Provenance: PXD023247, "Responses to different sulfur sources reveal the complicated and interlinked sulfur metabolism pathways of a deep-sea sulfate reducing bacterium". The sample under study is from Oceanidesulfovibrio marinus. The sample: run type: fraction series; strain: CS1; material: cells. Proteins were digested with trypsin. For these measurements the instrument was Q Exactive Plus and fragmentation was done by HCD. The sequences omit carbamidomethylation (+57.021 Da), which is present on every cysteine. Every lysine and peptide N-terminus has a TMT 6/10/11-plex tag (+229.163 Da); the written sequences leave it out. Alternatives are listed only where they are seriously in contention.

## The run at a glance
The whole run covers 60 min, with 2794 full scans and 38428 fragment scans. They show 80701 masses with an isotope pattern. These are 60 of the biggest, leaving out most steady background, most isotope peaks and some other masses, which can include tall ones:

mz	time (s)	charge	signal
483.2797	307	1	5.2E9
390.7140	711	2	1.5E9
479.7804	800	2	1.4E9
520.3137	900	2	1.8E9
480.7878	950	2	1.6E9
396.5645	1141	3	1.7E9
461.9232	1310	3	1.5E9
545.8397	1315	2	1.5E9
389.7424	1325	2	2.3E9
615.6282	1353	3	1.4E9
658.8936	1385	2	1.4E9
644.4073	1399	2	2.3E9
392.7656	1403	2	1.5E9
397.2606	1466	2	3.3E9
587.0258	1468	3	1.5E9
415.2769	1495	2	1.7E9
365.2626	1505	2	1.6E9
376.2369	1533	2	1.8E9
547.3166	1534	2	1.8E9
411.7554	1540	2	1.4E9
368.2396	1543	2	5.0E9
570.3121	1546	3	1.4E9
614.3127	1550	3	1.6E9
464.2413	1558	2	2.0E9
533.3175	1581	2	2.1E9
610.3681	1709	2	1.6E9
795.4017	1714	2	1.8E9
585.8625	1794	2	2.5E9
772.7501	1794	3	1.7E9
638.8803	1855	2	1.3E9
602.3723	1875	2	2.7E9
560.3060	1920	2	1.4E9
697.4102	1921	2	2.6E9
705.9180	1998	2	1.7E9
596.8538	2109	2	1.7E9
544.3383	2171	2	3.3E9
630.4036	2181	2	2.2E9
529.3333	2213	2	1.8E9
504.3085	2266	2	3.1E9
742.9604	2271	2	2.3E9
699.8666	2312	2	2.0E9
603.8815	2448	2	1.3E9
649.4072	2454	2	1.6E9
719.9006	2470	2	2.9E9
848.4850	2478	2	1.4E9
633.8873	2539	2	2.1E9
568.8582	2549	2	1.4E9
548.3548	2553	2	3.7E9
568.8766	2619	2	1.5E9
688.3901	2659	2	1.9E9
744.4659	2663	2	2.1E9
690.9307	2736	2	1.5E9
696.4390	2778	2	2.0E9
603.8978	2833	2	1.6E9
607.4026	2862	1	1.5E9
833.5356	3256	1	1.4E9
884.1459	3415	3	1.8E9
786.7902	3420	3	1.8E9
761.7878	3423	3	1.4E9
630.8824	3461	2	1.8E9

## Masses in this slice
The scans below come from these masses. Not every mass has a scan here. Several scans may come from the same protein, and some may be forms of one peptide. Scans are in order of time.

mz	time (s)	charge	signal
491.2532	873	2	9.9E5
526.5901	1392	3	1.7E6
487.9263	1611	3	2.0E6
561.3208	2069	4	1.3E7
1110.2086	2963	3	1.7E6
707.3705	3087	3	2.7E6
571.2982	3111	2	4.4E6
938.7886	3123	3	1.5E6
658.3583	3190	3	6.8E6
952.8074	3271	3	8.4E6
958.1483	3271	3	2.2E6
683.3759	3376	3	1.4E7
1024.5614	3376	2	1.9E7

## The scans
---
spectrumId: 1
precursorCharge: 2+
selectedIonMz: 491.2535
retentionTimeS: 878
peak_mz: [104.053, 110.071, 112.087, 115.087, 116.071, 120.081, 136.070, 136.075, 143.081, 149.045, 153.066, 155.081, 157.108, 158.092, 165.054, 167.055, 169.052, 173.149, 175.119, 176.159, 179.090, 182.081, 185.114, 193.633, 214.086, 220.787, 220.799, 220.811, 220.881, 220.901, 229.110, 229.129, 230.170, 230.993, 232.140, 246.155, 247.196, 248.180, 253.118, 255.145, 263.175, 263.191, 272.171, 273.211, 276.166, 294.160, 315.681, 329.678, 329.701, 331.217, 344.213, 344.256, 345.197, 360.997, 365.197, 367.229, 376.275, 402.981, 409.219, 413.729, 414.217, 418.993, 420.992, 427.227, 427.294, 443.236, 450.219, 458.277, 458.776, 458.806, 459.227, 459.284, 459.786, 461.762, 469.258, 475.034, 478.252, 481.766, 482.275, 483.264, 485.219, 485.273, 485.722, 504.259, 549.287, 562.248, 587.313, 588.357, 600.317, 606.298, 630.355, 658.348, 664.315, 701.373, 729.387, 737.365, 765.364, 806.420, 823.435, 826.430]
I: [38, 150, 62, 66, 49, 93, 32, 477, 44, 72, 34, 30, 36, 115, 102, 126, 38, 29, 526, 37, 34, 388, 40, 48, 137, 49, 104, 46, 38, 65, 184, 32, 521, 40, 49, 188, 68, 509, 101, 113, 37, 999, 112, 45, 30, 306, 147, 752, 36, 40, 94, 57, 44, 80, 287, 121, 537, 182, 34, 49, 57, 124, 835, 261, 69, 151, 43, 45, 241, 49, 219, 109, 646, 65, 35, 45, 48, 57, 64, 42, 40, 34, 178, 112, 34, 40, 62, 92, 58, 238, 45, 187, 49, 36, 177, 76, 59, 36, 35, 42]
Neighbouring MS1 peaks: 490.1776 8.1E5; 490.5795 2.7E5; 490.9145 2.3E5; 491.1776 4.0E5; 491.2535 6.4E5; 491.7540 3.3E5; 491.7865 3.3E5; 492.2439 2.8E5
Putative IDs:
* HYGAAAY, probability 90%
Fragment assignments:
110.07 immonium H
136.08 immonium Y
182.08 y1
230.17 intact tag
253.12 y2
329.68 b4(2+)
365.20 b5(2+)
367.23 b1
587.31 b3
630.36 a4
658.35 b4
729.39 b5

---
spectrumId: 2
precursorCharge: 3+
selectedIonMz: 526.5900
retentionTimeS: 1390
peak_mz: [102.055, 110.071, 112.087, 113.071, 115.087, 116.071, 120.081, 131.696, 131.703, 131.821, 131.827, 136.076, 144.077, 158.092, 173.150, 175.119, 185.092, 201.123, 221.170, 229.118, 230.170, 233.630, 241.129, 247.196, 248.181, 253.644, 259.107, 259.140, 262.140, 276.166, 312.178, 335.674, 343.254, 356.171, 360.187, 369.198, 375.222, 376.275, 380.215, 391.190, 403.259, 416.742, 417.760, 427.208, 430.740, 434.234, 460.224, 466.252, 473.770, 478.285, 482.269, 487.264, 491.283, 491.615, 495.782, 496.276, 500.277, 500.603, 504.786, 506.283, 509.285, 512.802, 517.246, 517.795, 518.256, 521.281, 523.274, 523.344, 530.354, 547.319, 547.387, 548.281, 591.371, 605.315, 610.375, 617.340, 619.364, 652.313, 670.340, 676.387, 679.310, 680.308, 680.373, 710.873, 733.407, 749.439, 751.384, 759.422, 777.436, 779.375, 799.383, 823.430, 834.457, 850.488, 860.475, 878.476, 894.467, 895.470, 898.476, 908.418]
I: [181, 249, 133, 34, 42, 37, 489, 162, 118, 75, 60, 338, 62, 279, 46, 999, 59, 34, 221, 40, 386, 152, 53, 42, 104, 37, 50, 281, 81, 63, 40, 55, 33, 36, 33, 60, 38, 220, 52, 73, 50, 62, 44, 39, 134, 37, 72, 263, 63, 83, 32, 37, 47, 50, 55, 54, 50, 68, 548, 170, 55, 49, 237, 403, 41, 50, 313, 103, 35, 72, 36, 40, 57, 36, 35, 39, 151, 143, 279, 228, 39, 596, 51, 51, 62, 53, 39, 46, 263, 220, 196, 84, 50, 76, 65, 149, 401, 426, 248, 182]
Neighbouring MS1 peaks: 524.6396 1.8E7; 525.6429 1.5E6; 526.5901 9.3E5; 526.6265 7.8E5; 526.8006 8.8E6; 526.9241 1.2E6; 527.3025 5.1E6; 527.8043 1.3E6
Putative IDs:
* DN[Deamidated]GYVEFGPGHR, probability 98%
Fragment assignments:
102.06 immonium E
110.07 immonium H
112.09 immonium R-17
120.08 immonium F
136.08 immonium Y
158.09 y1-17
175.12 y1
230.17 intact tag
233.63 y4(2+)
262.14 y5(2+)
312.18 y2
335.67 y6(2+)
369.20 y3
391.19 y7-18(2+)
460.22 b2
466.25 y4
517.25 b3
523.27 y5
652.31 a4
670.34 y6
680.31 b4
751.38 a5
779.38 b5
799.38 y7
908.42 b6

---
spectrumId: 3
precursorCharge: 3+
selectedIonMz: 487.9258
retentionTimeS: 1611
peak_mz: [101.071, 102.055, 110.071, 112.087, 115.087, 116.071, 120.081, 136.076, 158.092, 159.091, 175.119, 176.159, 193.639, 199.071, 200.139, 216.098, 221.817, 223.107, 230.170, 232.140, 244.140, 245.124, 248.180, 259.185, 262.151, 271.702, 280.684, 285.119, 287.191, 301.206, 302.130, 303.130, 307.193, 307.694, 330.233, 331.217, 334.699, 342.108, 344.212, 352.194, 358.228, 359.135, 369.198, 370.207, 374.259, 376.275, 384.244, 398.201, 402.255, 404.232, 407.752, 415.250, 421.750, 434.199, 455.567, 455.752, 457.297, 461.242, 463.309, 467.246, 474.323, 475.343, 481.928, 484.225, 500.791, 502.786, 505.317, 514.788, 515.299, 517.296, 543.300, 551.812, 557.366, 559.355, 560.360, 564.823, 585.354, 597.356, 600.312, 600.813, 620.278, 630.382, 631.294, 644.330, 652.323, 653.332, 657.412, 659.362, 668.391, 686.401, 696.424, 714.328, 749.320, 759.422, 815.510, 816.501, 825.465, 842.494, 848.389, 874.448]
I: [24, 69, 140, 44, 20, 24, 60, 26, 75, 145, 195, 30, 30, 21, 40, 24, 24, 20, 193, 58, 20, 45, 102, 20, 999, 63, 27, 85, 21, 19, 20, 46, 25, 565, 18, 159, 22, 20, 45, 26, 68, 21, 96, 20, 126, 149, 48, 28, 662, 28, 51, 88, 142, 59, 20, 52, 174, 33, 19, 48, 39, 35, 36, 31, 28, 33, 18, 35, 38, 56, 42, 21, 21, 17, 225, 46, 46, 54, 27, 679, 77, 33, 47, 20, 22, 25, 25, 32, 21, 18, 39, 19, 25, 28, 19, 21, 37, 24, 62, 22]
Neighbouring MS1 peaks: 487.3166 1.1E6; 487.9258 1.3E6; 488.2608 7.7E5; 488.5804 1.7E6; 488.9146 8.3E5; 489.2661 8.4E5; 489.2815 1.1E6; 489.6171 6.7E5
Putative IDs:
* RIDVEWGDSR, probability 99%
Fragment assignments:
102.06 immonium E
112.09 immonium R-17
158.09 y1-17
159.09 immonium W
175.12 y1
193.64 b1(2+)
230.17 intact tag
244.14 y2-18
245.12 y2-17
262.15 y2
302.13 y5-17(2+)
307.69 b3(2+)
359.14 internal WGD
421.75 b5(2+)
434.20 y4
514.79 b6(2+)
543.30 b7(2+)
597.36 b3-17
600.81 b8(2+)
620.28 y5
644.33 b9(2+)
696.42 b4-17
749.32 y6
825.47 b5-17
842.49 b5
848.39 y7
Probable second peptide in the scan: NLQTM[Oxidation]FDHGR (3+), giving y2 232.14, y3 369.20, b2 457.30, y4 484.23, b3 585.35, y5 631.29, b4 686.40

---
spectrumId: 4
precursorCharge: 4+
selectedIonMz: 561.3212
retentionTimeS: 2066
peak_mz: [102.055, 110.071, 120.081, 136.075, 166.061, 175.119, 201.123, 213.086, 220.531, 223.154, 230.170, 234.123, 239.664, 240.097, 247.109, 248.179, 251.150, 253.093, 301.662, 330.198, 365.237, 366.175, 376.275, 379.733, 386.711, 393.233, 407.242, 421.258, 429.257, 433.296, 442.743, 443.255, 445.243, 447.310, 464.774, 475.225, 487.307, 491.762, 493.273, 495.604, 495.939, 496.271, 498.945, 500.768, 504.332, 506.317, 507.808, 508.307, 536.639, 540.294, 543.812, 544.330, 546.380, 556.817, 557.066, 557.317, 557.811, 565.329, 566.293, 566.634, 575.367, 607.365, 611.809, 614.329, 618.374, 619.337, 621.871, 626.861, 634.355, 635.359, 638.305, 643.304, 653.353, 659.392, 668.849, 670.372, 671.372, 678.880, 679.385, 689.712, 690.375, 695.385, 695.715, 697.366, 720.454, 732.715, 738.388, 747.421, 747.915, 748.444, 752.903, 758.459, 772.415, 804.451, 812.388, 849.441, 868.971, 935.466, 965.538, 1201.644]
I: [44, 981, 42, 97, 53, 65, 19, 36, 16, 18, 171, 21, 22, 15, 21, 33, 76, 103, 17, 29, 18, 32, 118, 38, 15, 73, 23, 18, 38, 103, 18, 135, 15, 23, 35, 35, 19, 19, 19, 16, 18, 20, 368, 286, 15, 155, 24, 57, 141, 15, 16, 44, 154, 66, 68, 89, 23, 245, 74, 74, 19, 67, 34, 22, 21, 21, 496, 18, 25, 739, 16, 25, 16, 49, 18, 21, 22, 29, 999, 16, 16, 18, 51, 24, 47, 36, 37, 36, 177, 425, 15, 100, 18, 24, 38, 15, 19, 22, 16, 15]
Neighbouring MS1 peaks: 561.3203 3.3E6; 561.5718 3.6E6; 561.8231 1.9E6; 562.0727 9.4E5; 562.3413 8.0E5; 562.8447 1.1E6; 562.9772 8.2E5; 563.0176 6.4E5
Putative IDs:
* YIEIHDINTRPDLGK, probability 99%
Fragment assignments:
102.06 immonium E
110.07 immonium H
136.08 immonium Y
213.09 internal PD
223.15 internal IH-28
230.17 intact tag
251.15 internal IH
253.09 internal HD
365.24 a1
366.18 internal IHD
376.28 y1
379.73 y5(2+)
393.23 b1
433.30 y2
443.26 b5(2+)
491.76 b6-18(2+)
493.27 internal IEIH
495.60 b10(3+)
495.94 b10(3+) isotope
496.27 b10(3+) 2nd isotope
498.95 y11(3+)
500.77 b6(2+)
506.32 b2
508.31 y7(2+)
536.64 y12(3+)
546.38 y3
556.82 precursor-18(4+)
557.07 precursor-17(4+)
557.32 precursor-17(4+) isotope
565.33 y8(2+)
607.37 a3
614.33 b8(2+)
621.87 y9(2+)
635.36 b3
670.37 y10-18(2+)
679.39 y10(2+)
747.92 y11(2+)
748.44 b4
758.46 y5
804.45 y12(2+)
868.97 y13(2+)

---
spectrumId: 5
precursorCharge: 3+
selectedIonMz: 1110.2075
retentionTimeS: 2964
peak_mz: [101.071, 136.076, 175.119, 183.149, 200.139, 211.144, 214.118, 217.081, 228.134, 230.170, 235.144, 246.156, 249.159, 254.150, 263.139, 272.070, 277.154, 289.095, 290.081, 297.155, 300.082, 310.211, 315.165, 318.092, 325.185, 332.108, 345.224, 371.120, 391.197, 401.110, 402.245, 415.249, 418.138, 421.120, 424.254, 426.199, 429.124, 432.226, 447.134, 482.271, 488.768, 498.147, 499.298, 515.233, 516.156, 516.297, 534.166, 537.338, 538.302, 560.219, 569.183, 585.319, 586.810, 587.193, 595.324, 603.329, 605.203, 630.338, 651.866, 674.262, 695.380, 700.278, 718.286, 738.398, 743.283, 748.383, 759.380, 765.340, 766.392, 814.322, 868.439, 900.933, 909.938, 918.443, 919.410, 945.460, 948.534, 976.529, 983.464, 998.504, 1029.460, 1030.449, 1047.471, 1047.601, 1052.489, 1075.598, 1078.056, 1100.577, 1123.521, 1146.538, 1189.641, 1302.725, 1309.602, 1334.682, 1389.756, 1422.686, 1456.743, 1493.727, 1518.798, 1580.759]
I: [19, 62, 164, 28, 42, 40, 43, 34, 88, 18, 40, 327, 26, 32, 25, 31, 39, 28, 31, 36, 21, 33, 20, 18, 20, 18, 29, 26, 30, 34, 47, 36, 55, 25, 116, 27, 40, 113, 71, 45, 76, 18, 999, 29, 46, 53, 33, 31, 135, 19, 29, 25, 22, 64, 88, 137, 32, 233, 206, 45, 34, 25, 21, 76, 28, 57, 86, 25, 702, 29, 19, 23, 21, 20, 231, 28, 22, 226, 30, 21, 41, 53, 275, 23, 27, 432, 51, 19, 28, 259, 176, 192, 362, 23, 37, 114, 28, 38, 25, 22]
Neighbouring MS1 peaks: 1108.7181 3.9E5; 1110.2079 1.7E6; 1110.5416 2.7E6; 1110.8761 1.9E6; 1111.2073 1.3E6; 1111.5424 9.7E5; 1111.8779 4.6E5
Putative IDs:
* GQTSYPLVNISEDDSAIYVQCEMPGVAR, probability 99%
Fragment assignments:
101.07 immonium Q
136.08 immonium Y
175.12 y1
183.15 internal PL-28
200.14 internal NI-28
211.14 internal PL
214.12 internal VN
217.08 internal SE
228.13 internal NI
230.17 intact tag
235.14 internal YV-28
246.16 y2
249.16 internal IY-28
254.15 internal PGV
263.14 internal YV
272.07 internal CE-18
277.15 internal IY
289.10 internal QC
290.08 internal CE
297.16 internal NIS-18
300.08 internal DDS-18
310.21 internal PLV
315.17 internal NIS
318.09 internal DDS
325.19 internal PGVA
332.11 internal SED
345.22 y3
391.20 internal YVQ
402.25 y4
415.25 b2
418.14 internal QCE
421.12 internal CEM
424.25 internal PLVN
447.13 internal SEDD
482.27 y5-17
499.30 y5
515.23 y9-18(2+)
516.30 b3
537.34 internal PLVNI
585.32 b4-18
603.33 b4
630.34 y6
738.40 a5
748.38 b5-18
759.38 y7
766.39 b5
919.41 y8
948.53 a7
976.53 b7
1029.46 y9-18
1030.45 y9-17
1047.47 y9
1047.60 a8
1075.60 b8
1146.54 y10
1189.64 b9
1302.73 b10
1309.60 y11
1389.76 b11
1422.69 y12
1493.73 y13
1518.80 b12
1580.76 y14

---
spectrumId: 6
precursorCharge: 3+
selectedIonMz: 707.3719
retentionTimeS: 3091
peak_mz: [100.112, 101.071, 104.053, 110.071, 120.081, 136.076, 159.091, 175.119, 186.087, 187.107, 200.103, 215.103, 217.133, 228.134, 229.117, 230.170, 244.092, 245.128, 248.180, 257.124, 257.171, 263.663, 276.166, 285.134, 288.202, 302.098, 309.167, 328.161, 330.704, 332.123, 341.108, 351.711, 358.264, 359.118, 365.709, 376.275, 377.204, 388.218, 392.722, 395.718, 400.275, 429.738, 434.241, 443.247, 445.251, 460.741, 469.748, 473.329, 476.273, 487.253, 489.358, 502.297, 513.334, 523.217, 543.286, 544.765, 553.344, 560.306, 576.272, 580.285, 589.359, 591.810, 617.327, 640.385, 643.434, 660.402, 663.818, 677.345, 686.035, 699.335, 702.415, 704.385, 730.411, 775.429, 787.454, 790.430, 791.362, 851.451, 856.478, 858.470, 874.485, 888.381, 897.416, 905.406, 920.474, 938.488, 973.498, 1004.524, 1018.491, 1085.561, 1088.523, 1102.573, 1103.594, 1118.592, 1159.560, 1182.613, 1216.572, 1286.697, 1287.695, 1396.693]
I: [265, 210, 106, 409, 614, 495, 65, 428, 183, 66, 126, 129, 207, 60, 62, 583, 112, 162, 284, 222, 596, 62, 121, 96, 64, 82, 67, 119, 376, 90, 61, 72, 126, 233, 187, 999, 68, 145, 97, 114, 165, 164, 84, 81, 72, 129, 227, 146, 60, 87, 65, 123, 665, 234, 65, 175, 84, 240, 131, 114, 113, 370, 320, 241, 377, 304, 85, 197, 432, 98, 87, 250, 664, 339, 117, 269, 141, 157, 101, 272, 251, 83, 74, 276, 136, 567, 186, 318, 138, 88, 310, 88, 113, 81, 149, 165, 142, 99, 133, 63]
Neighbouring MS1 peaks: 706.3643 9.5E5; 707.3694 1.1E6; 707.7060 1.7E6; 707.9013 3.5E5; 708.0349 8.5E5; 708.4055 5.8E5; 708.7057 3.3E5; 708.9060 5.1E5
Putative IDs:
* M[Oxidation]VIDFSPFYDFHK, probability 99%
Fragment assignments:
104.05 immonium M
110.07 immonium H
120.08 immonium F
136.08 immonium Y
230.17 intact tag
257.17 y2(2+)
330.70 y3(2+)
358.26 y1-18
376.28 y1
377.20 b1
388.22 y4(2+)
460.74 y5-18(2+)
469.75 y5(2+)
476.27 b2
513.33 y2
523.22 internal PFYD
543.29 y6(2+)
589.36 b3
591.81 y7(2+)
640.39 b4-64
660.40 y3
686.04 precursor-64(3+)
704.39 b4
775.43 y4
787.45 b5-64
851.45 b5
874.49 b6-64
920.47 b6-18
938.49 b6
1085.56 y6
1182.61 b8
1396.69 b10-64

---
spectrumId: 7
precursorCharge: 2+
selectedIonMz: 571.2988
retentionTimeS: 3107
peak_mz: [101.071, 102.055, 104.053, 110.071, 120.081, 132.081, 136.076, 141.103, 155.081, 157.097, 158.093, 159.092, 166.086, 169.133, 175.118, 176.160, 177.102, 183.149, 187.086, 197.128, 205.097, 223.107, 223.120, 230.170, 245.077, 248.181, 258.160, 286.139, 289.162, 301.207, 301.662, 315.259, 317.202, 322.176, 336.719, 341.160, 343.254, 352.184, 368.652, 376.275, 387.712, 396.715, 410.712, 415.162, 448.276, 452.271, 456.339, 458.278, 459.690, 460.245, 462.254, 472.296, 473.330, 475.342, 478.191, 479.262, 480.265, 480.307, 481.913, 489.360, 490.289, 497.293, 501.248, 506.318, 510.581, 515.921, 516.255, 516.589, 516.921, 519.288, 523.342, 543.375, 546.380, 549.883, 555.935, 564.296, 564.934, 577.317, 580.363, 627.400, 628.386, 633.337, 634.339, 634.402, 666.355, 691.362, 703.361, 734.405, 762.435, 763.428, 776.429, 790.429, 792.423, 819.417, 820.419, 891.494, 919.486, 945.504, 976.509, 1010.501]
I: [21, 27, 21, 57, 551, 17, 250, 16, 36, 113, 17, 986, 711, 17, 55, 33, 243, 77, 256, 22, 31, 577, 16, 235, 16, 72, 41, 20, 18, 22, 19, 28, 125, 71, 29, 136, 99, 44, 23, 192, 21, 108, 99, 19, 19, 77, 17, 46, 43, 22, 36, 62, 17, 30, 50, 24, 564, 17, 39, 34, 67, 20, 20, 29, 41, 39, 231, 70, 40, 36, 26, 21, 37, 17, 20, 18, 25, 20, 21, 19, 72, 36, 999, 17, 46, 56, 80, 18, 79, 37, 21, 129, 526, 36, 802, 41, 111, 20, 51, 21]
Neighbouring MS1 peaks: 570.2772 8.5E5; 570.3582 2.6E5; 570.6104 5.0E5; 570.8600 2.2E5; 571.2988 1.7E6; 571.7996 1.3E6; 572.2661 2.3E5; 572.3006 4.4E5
Putative IDs:
* SYPGWVGF, probability 99%
Fragment assignments:
120.08 immonium F
136.08 immonium Y
155.08 internal PG
157.10 internal VG
159.09 immonium W
166.09 y1
205.10 y2-18
223.11 y2
230.17 intact tag
317.20 b1
322.18 y3
341.16 internal PGW
452.27 a2
462.25 b2-18
480.27 b2
577.32 b3
634.34 b4
792.42 a5
820.42 b5
891.49 a6
919.49 b6
976.51 b7

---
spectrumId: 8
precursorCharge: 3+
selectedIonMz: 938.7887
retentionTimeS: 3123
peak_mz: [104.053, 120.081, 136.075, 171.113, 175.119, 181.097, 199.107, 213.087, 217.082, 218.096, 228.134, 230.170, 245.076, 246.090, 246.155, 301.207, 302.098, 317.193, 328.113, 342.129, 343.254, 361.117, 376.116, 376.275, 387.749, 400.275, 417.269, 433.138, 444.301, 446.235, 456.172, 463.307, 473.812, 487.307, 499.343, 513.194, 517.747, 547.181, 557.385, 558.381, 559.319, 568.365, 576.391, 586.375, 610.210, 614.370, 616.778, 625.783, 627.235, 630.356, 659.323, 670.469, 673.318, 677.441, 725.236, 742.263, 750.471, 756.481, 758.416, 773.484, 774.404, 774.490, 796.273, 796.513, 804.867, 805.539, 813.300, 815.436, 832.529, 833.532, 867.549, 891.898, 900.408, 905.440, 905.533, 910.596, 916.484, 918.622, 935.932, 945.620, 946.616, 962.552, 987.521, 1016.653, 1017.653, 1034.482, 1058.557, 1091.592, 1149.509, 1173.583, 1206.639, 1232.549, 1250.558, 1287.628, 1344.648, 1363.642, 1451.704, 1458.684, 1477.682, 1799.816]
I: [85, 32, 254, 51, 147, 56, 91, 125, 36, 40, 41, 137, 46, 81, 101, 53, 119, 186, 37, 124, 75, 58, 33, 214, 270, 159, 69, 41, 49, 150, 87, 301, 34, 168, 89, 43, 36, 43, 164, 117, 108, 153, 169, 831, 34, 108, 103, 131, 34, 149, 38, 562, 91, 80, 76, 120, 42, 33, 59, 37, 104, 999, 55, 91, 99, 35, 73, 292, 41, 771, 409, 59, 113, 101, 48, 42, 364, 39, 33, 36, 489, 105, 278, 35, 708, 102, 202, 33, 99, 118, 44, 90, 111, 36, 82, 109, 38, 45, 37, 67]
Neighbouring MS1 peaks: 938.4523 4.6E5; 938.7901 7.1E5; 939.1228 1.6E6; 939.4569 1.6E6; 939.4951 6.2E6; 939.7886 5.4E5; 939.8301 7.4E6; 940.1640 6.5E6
Putative IDs:
* GLVDCMEDTINMDEGMPTLSK, probability 99%
Fragment assignments:
104.05 immonium M
230.17 intact tag
302.10 internal DEG
361.12 internal NMD
376.12 internal MED
376.28 y1
387.75 y5(2+)
400.28 b2
433.14 internal MDEG
463.31 y2
499.34 b3
558.38 y3-18
576.39 y3
586.38 a4
614.37 b4
677.44 y4
756.48 y5-18
774.40 b5
774.49 y5
905.44 b6
905.53 y6
962.55 y7
1034.48 b7
1091.59 y8
1149.51 b8
1232.55 b9-18
1250.56 b9
1363.64 b10
1451.70 y11
1477.68 b11
Probable second peptide in the scan: ITLLYIAPDENGNDAATGQALEAAR (3+), giving y1 175.12, y2 246.16, y3 317.19, b2 444.30, y4 446.24, b3 557.39, y5 559.32, y6 630.36, b4 670.47, y7 758.42, y8 815.44, b5 833.53, y9 916.48, b6 946.62, y10 987.52, b7 1017.65, y11 1058.56, y12 1173.58, y13 1287.63, y14 1344.65, y15 1458.68, y18 1799.82

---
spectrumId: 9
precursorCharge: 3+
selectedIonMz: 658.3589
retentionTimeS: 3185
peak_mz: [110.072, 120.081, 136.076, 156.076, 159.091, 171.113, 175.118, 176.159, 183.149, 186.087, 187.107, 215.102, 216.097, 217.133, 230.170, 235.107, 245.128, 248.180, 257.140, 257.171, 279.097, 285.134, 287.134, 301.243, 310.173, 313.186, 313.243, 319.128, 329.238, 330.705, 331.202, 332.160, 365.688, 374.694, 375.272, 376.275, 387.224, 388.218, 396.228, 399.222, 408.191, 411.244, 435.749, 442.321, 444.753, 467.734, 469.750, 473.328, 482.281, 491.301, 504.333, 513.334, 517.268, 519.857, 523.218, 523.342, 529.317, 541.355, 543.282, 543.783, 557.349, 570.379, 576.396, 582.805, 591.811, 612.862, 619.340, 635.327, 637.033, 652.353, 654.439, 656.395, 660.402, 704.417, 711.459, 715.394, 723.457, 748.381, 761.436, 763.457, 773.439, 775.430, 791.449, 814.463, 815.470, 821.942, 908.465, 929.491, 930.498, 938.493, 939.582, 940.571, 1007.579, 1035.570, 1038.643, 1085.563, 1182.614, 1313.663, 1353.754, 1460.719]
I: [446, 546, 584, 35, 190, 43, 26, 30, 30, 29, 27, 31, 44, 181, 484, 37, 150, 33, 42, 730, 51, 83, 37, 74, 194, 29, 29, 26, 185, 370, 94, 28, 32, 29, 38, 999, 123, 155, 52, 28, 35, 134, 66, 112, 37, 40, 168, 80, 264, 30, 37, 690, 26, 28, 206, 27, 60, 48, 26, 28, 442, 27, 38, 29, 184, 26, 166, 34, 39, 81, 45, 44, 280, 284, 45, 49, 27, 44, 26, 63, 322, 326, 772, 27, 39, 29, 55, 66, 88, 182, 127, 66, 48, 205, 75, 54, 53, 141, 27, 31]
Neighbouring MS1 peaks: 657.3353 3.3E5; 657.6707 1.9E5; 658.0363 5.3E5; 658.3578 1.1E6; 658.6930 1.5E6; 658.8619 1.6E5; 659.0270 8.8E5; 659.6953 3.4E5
Compared with scan 6, this peptide measures about 147.04 Da lighter. Recurring here: scan 6's y3, y3(2+), y4, y4(2+), y5(2+), y6, y6(2+) and y7(2+). Shifted by that mass: scan 6's b2 to 329.24 (b1 here), b3 to 442.32 (b2 here), b4 to 557.35 (b3 here), b5 to 704.42 (b4 here), b6 to 791.45 (b5 here).
Putative IDs:
* VIDFSPFYDFHK, probability 99%
Fragment assignments:
110.07 immonium H
120.08 immonium F
136.08 immonium Y
217.13 internal PF-28
230.17 intact tag
235.11 internal FS
245.13 internal PF
257.14 internal FH-28
257.17 y2(2+)
279.10 internal YD
285.13 internal FH
301.24 a1
329.24 b1
330.71 y3(2+)
332.16 internal FSP
376.28 y1
388.22 y4(2+)
408.19 internal PFY
442.32 b2
469.75 y5(2+)
513.33 y2
523.22 internal PFYD
543.28 y6(2+)
543.78 y6(2+) isotope
557.35 b3
582.81 y7-18(2+)
591.81 y7(2+)
635.33 y8(2+)
652.35 precursor-18(3+)
660.40 y3
704.42 b4
763.46 a5
773.44 b5-18
775.43 y4
791.45 b5
938.49 y5
1007.58 a7
1035.57 b7
1085.56 y6
1182.61 y7
1313.66 b9
1460.72 b10

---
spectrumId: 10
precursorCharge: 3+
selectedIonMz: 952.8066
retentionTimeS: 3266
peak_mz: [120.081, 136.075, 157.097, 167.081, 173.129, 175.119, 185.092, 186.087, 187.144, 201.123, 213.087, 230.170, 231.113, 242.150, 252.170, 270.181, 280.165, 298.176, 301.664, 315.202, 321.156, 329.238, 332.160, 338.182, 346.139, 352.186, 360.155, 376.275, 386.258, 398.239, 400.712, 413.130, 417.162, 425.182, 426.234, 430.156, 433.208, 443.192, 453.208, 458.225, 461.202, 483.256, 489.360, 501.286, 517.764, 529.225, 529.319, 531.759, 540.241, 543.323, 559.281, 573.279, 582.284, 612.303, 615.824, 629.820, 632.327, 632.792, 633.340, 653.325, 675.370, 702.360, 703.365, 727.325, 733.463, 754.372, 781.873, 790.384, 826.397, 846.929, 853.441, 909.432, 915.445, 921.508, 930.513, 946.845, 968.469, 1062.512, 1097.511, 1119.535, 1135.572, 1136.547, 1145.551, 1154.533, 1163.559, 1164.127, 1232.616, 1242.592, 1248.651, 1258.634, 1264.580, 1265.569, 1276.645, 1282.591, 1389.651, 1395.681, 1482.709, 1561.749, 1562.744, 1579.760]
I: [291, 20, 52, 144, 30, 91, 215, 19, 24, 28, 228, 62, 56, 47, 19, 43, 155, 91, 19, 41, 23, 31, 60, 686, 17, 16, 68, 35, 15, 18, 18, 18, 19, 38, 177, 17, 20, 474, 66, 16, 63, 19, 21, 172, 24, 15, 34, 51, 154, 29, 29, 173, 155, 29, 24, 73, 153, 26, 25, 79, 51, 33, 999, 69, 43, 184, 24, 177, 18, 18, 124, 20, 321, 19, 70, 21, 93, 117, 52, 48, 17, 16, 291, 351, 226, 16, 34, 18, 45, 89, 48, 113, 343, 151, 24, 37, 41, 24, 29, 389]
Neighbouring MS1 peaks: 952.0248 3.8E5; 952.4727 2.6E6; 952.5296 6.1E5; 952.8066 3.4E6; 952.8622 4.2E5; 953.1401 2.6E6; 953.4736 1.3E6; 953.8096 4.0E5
Putative IDs:
* VGDMAPDFTLPSIQGEDVTLSDYR as its M+1 isotope, probability 99%
Fragment assignments:
120.08 immonium F
136.08 immonium Y
157.10 internal PS-28
167.08 internal PS-18
173.13 internal SI-28
175.12 y1
185.09 internal PS
186.09 internal QG
201.12 internal SI
213.09 internal PD
230.17 intact tag
242.15 internal IQ
280.17 internal LPS-18
298.18 internal LPS
321.16 y2-17
329.24 b1
338.18 y2
360.16 internal PDF
386.26 b2
426.23 internal PSIQ
430.16 internal QGED
453.21 y3
461.20 internal PDFT
483.26 internal PSIQG
501.29 b3
540.24 y4
612.30 internal PSIQGE
632.33 b4
632.79 y11-18(2+)
653.33 y5
675.37 a5
703.37 b5
754.37 y6
781.87 y14-17(2+)
790.38 y14(2+)
846.93 y15(2+)
853.44 y7
915.45 b7
968.47 y8
1062.51 b8
1097.51 y9
1135.57 a9
1145.55 b9-18
1154.53 y10
1163.56 b9
1248.65 a10
1258.63 b10-18
1264.58 y11-18
1265.57 y11-17
1276.65 b10
1282.59 y11
1395.68 y12
1482.71 y13
1561.75 y14-18
1562.74 y14-17
1579.76 y14

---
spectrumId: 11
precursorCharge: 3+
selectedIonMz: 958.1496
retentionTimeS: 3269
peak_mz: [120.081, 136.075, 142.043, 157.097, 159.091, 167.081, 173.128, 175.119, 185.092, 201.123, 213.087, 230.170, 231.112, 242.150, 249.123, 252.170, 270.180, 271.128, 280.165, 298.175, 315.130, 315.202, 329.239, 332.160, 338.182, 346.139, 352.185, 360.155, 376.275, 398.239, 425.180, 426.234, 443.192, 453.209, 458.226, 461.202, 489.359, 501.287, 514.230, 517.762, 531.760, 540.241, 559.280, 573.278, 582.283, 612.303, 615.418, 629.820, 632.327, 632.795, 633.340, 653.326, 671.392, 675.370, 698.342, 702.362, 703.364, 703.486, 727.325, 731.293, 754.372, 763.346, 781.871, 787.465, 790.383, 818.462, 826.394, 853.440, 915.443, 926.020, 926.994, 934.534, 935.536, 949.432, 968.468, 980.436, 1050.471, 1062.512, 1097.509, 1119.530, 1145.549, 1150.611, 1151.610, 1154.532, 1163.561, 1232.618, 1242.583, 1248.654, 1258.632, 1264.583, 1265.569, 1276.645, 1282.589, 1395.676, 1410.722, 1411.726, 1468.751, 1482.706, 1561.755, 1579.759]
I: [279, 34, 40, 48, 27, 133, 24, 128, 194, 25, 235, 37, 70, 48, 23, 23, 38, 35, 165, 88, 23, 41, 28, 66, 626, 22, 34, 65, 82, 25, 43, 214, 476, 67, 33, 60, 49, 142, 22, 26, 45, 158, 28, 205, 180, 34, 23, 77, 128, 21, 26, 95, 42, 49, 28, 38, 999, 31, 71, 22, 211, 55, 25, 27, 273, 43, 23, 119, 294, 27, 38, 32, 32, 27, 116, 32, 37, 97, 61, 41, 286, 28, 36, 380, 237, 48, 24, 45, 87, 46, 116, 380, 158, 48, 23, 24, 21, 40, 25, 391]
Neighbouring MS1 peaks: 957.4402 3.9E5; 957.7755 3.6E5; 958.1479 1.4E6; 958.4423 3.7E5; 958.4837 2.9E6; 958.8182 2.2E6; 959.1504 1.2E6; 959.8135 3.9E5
Putative IDs:
* VGDMAPDFTLP[Oxidation]SIQGEDVTLSDYR as its M+1 isotope, probability 90%
Fragment assignments:
120.08 immonium F
136.08 immonium Y
173.13 internal SI-28
175.12 y1
185.09 internal PD-28
201.12 internal SI
213.09 internal PD
230.17 intact tag
231.11 internal FT-18
242.15 internal IQ
249.12 internal FT
315.13 internal QGE
329.24 b1
338.18 y2
360.16 internal PDF
453.21 y3
461.20 internal PDFT
501.29 b3
540.24 y4
632.33 b4
632.80 y11-18(2+)
653.33 y5
675.37 a5
698.34 y12(2+)
703.36 b5
754.37 y6
853.44 y7
915.44 b7
968.47 y8
1062.51 b8
1097.51 y9
1145.55 b9-18
1154.53 y10
1163.56 b9
1248.65 a10
1258.63 b10-18
1264.58 y11-18
1265.57 y11-17
1276.65 b10
1282.59 y11
1395.68 y12
1482.71 y13

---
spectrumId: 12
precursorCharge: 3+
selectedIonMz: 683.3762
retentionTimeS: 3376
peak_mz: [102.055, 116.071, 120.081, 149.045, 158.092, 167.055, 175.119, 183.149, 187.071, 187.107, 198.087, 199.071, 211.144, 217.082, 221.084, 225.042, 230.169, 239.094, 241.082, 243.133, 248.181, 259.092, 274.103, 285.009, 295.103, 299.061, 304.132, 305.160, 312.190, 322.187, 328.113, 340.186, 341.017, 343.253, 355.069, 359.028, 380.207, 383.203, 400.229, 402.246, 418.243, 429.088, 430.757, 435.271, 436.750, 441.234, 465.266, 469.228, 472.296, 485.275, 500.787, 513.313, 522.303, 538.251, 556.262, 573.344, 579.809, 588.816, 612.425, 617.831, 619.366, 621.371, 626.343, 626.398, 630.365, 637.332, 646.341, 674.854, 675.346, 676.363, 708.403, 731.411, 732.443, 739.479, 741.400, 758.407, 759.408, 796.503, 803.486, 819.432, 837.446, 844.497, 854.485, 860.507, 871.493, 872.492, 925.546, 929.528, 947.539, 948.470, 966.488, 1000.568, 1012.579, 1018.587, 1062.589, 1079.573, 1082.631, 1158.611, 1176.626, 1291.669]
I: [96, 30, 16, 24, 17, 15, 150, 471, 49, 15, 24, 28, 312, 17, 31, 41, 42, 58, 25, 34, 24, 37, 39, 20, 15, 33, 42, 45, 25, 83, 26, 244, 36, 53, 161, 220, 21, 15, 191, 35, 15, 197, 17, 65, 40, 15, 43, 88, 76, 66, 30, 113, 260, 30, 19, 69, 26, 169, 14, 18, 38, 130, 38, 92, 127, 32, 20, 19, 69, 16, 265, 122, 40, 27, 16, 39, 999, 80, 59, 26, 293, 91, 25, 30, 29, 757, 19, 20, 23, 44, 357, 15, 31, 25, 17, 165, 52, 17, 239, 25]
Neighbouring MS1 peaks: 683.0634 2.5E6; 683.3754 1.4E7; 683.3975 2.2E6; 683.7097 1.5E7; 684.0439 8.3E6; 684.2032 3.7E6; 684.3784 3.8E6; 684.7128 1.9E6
Putative IDs:
* LETGELPLEESVSLFR, probability 99%
Fragment assignments:
102.06 immonium E
120.08 immonium F
158.09 y1-17
175.12 y1
183.15 internal LP-28
187.07 internal GE
187.11 internal SV
199.07 internal ES-18
211.14 internal LP
217.08 internal ES
230.17 intact tag
241.08 internal EE-18
243.13 internal EL
259.09 internal EE
305.16 y2-17
322.19 y2
340.19 internal ELP
343.25 b1
418.24 y3-17
435.27 y3
469.23 internal PLEE
472.30 b2
522.30 y4
556.26 internal PLEES
573.34 b3
579.81 y10-18(2+)
588.82 y10(2+)
621.37 y5
630.37 b4
708.40 y6
731.41 a5
741.40 b5-18
759.41 b5
819.43 y7-18
837.45 y7
844.50 a6
854.49 b6-18
872.49 b6
948.47 y8-18
966.49 y8
1079.57 y9
1082.63 b8
1158.61 y10-18
1176.63 y10

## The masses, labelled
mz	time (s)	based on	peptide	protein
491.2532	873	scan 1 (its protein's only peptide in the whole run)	HYGAAAY	diguanylate cyclase (A0A6P1ZFW3) (rests on one peptide)
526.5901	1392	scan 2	DN[Deamidated]GYVEFGPGHR	D-lactate dehydrogenase (cytochrome) (A0A6P1ZIW2)
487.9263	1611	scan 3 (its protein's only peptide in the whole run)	RIDVEWGDSR	Molecular chaperone DnaJ (A0A6P1ZF65) (rests on one peptide)
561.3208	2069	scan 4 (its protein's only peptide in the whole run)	YIEIHDINTRPDLGK	Peroxiredoxin (A0ABX6NI79) (rests on one peptide)
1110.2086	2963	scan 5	GQTSYPLVNISEDDSAIYVQCEMPGVAR	Hsp20/alpha crystallin family protein (A0A6P1ZIB0)
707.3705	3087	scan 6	M[Oxidation]VIDFSPFYDFHK	Hsp20/alpha crystallin family protein (A0A6P1ZIB0)
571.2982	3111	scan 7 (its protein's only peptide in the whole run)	SYPGWVGF	Uncharacterized protein (A0A6P1ZF89) (rests on one peptide)
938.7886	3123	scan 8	GLVDCMEDTINMDEGMPTLSK	D-lactate dehydrogenase (cytochrome) (A0A6P1ZIW2)
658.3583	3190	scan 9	VIDFSPFYDFHK	Hsp20/alpha crystallin family protein (A0A6P1ZIB0)
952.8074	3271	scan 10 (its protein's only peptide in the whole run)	VGDMAPDFTLPSIQGEDVTLSDYR as its M+1 isotope	Peroxiredoxin (A0ABX6NI79) (rests on one peptide)
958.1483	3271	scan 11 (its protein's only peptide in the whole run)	VGDMAPDFTLP[Oxidation]SIQGEDVTLSDYR as its M+1 isotope	Peroxiredoxin (A0ABX6NI79) (rests on one peptide)
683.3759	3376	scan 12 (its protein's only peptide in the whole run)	LETGELPLEESVSLFR	xseB (rests on one peptide)
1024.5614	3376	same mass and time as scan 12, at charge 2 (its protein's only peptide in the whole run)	LETGELPLEESVSLFR	xseB (rests on one peptide)

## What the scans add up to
- Scans 2 and 8: 2 peptides of D-lactate dehydrogenase (cytochrome) (DQK91_07970, A0A6P1ZIW2). These scans cover residues 116-127 and 362-382 of its 479 residues.
- Scans 4, 10 and 11: 2 peptides of Peroxiredoxin (E8L03_16050, A0ABX6NI79). These scans cover residues 56-79 and 181-195 of its 207 residues.
- Scans 5, 6 and 9: 3 peptides of Hsp20/alpha crystallin family protein (DQK91_13530, A0A6P1ZIB0). These scans cover residues 1-13 and 31-58 of its 135 residues.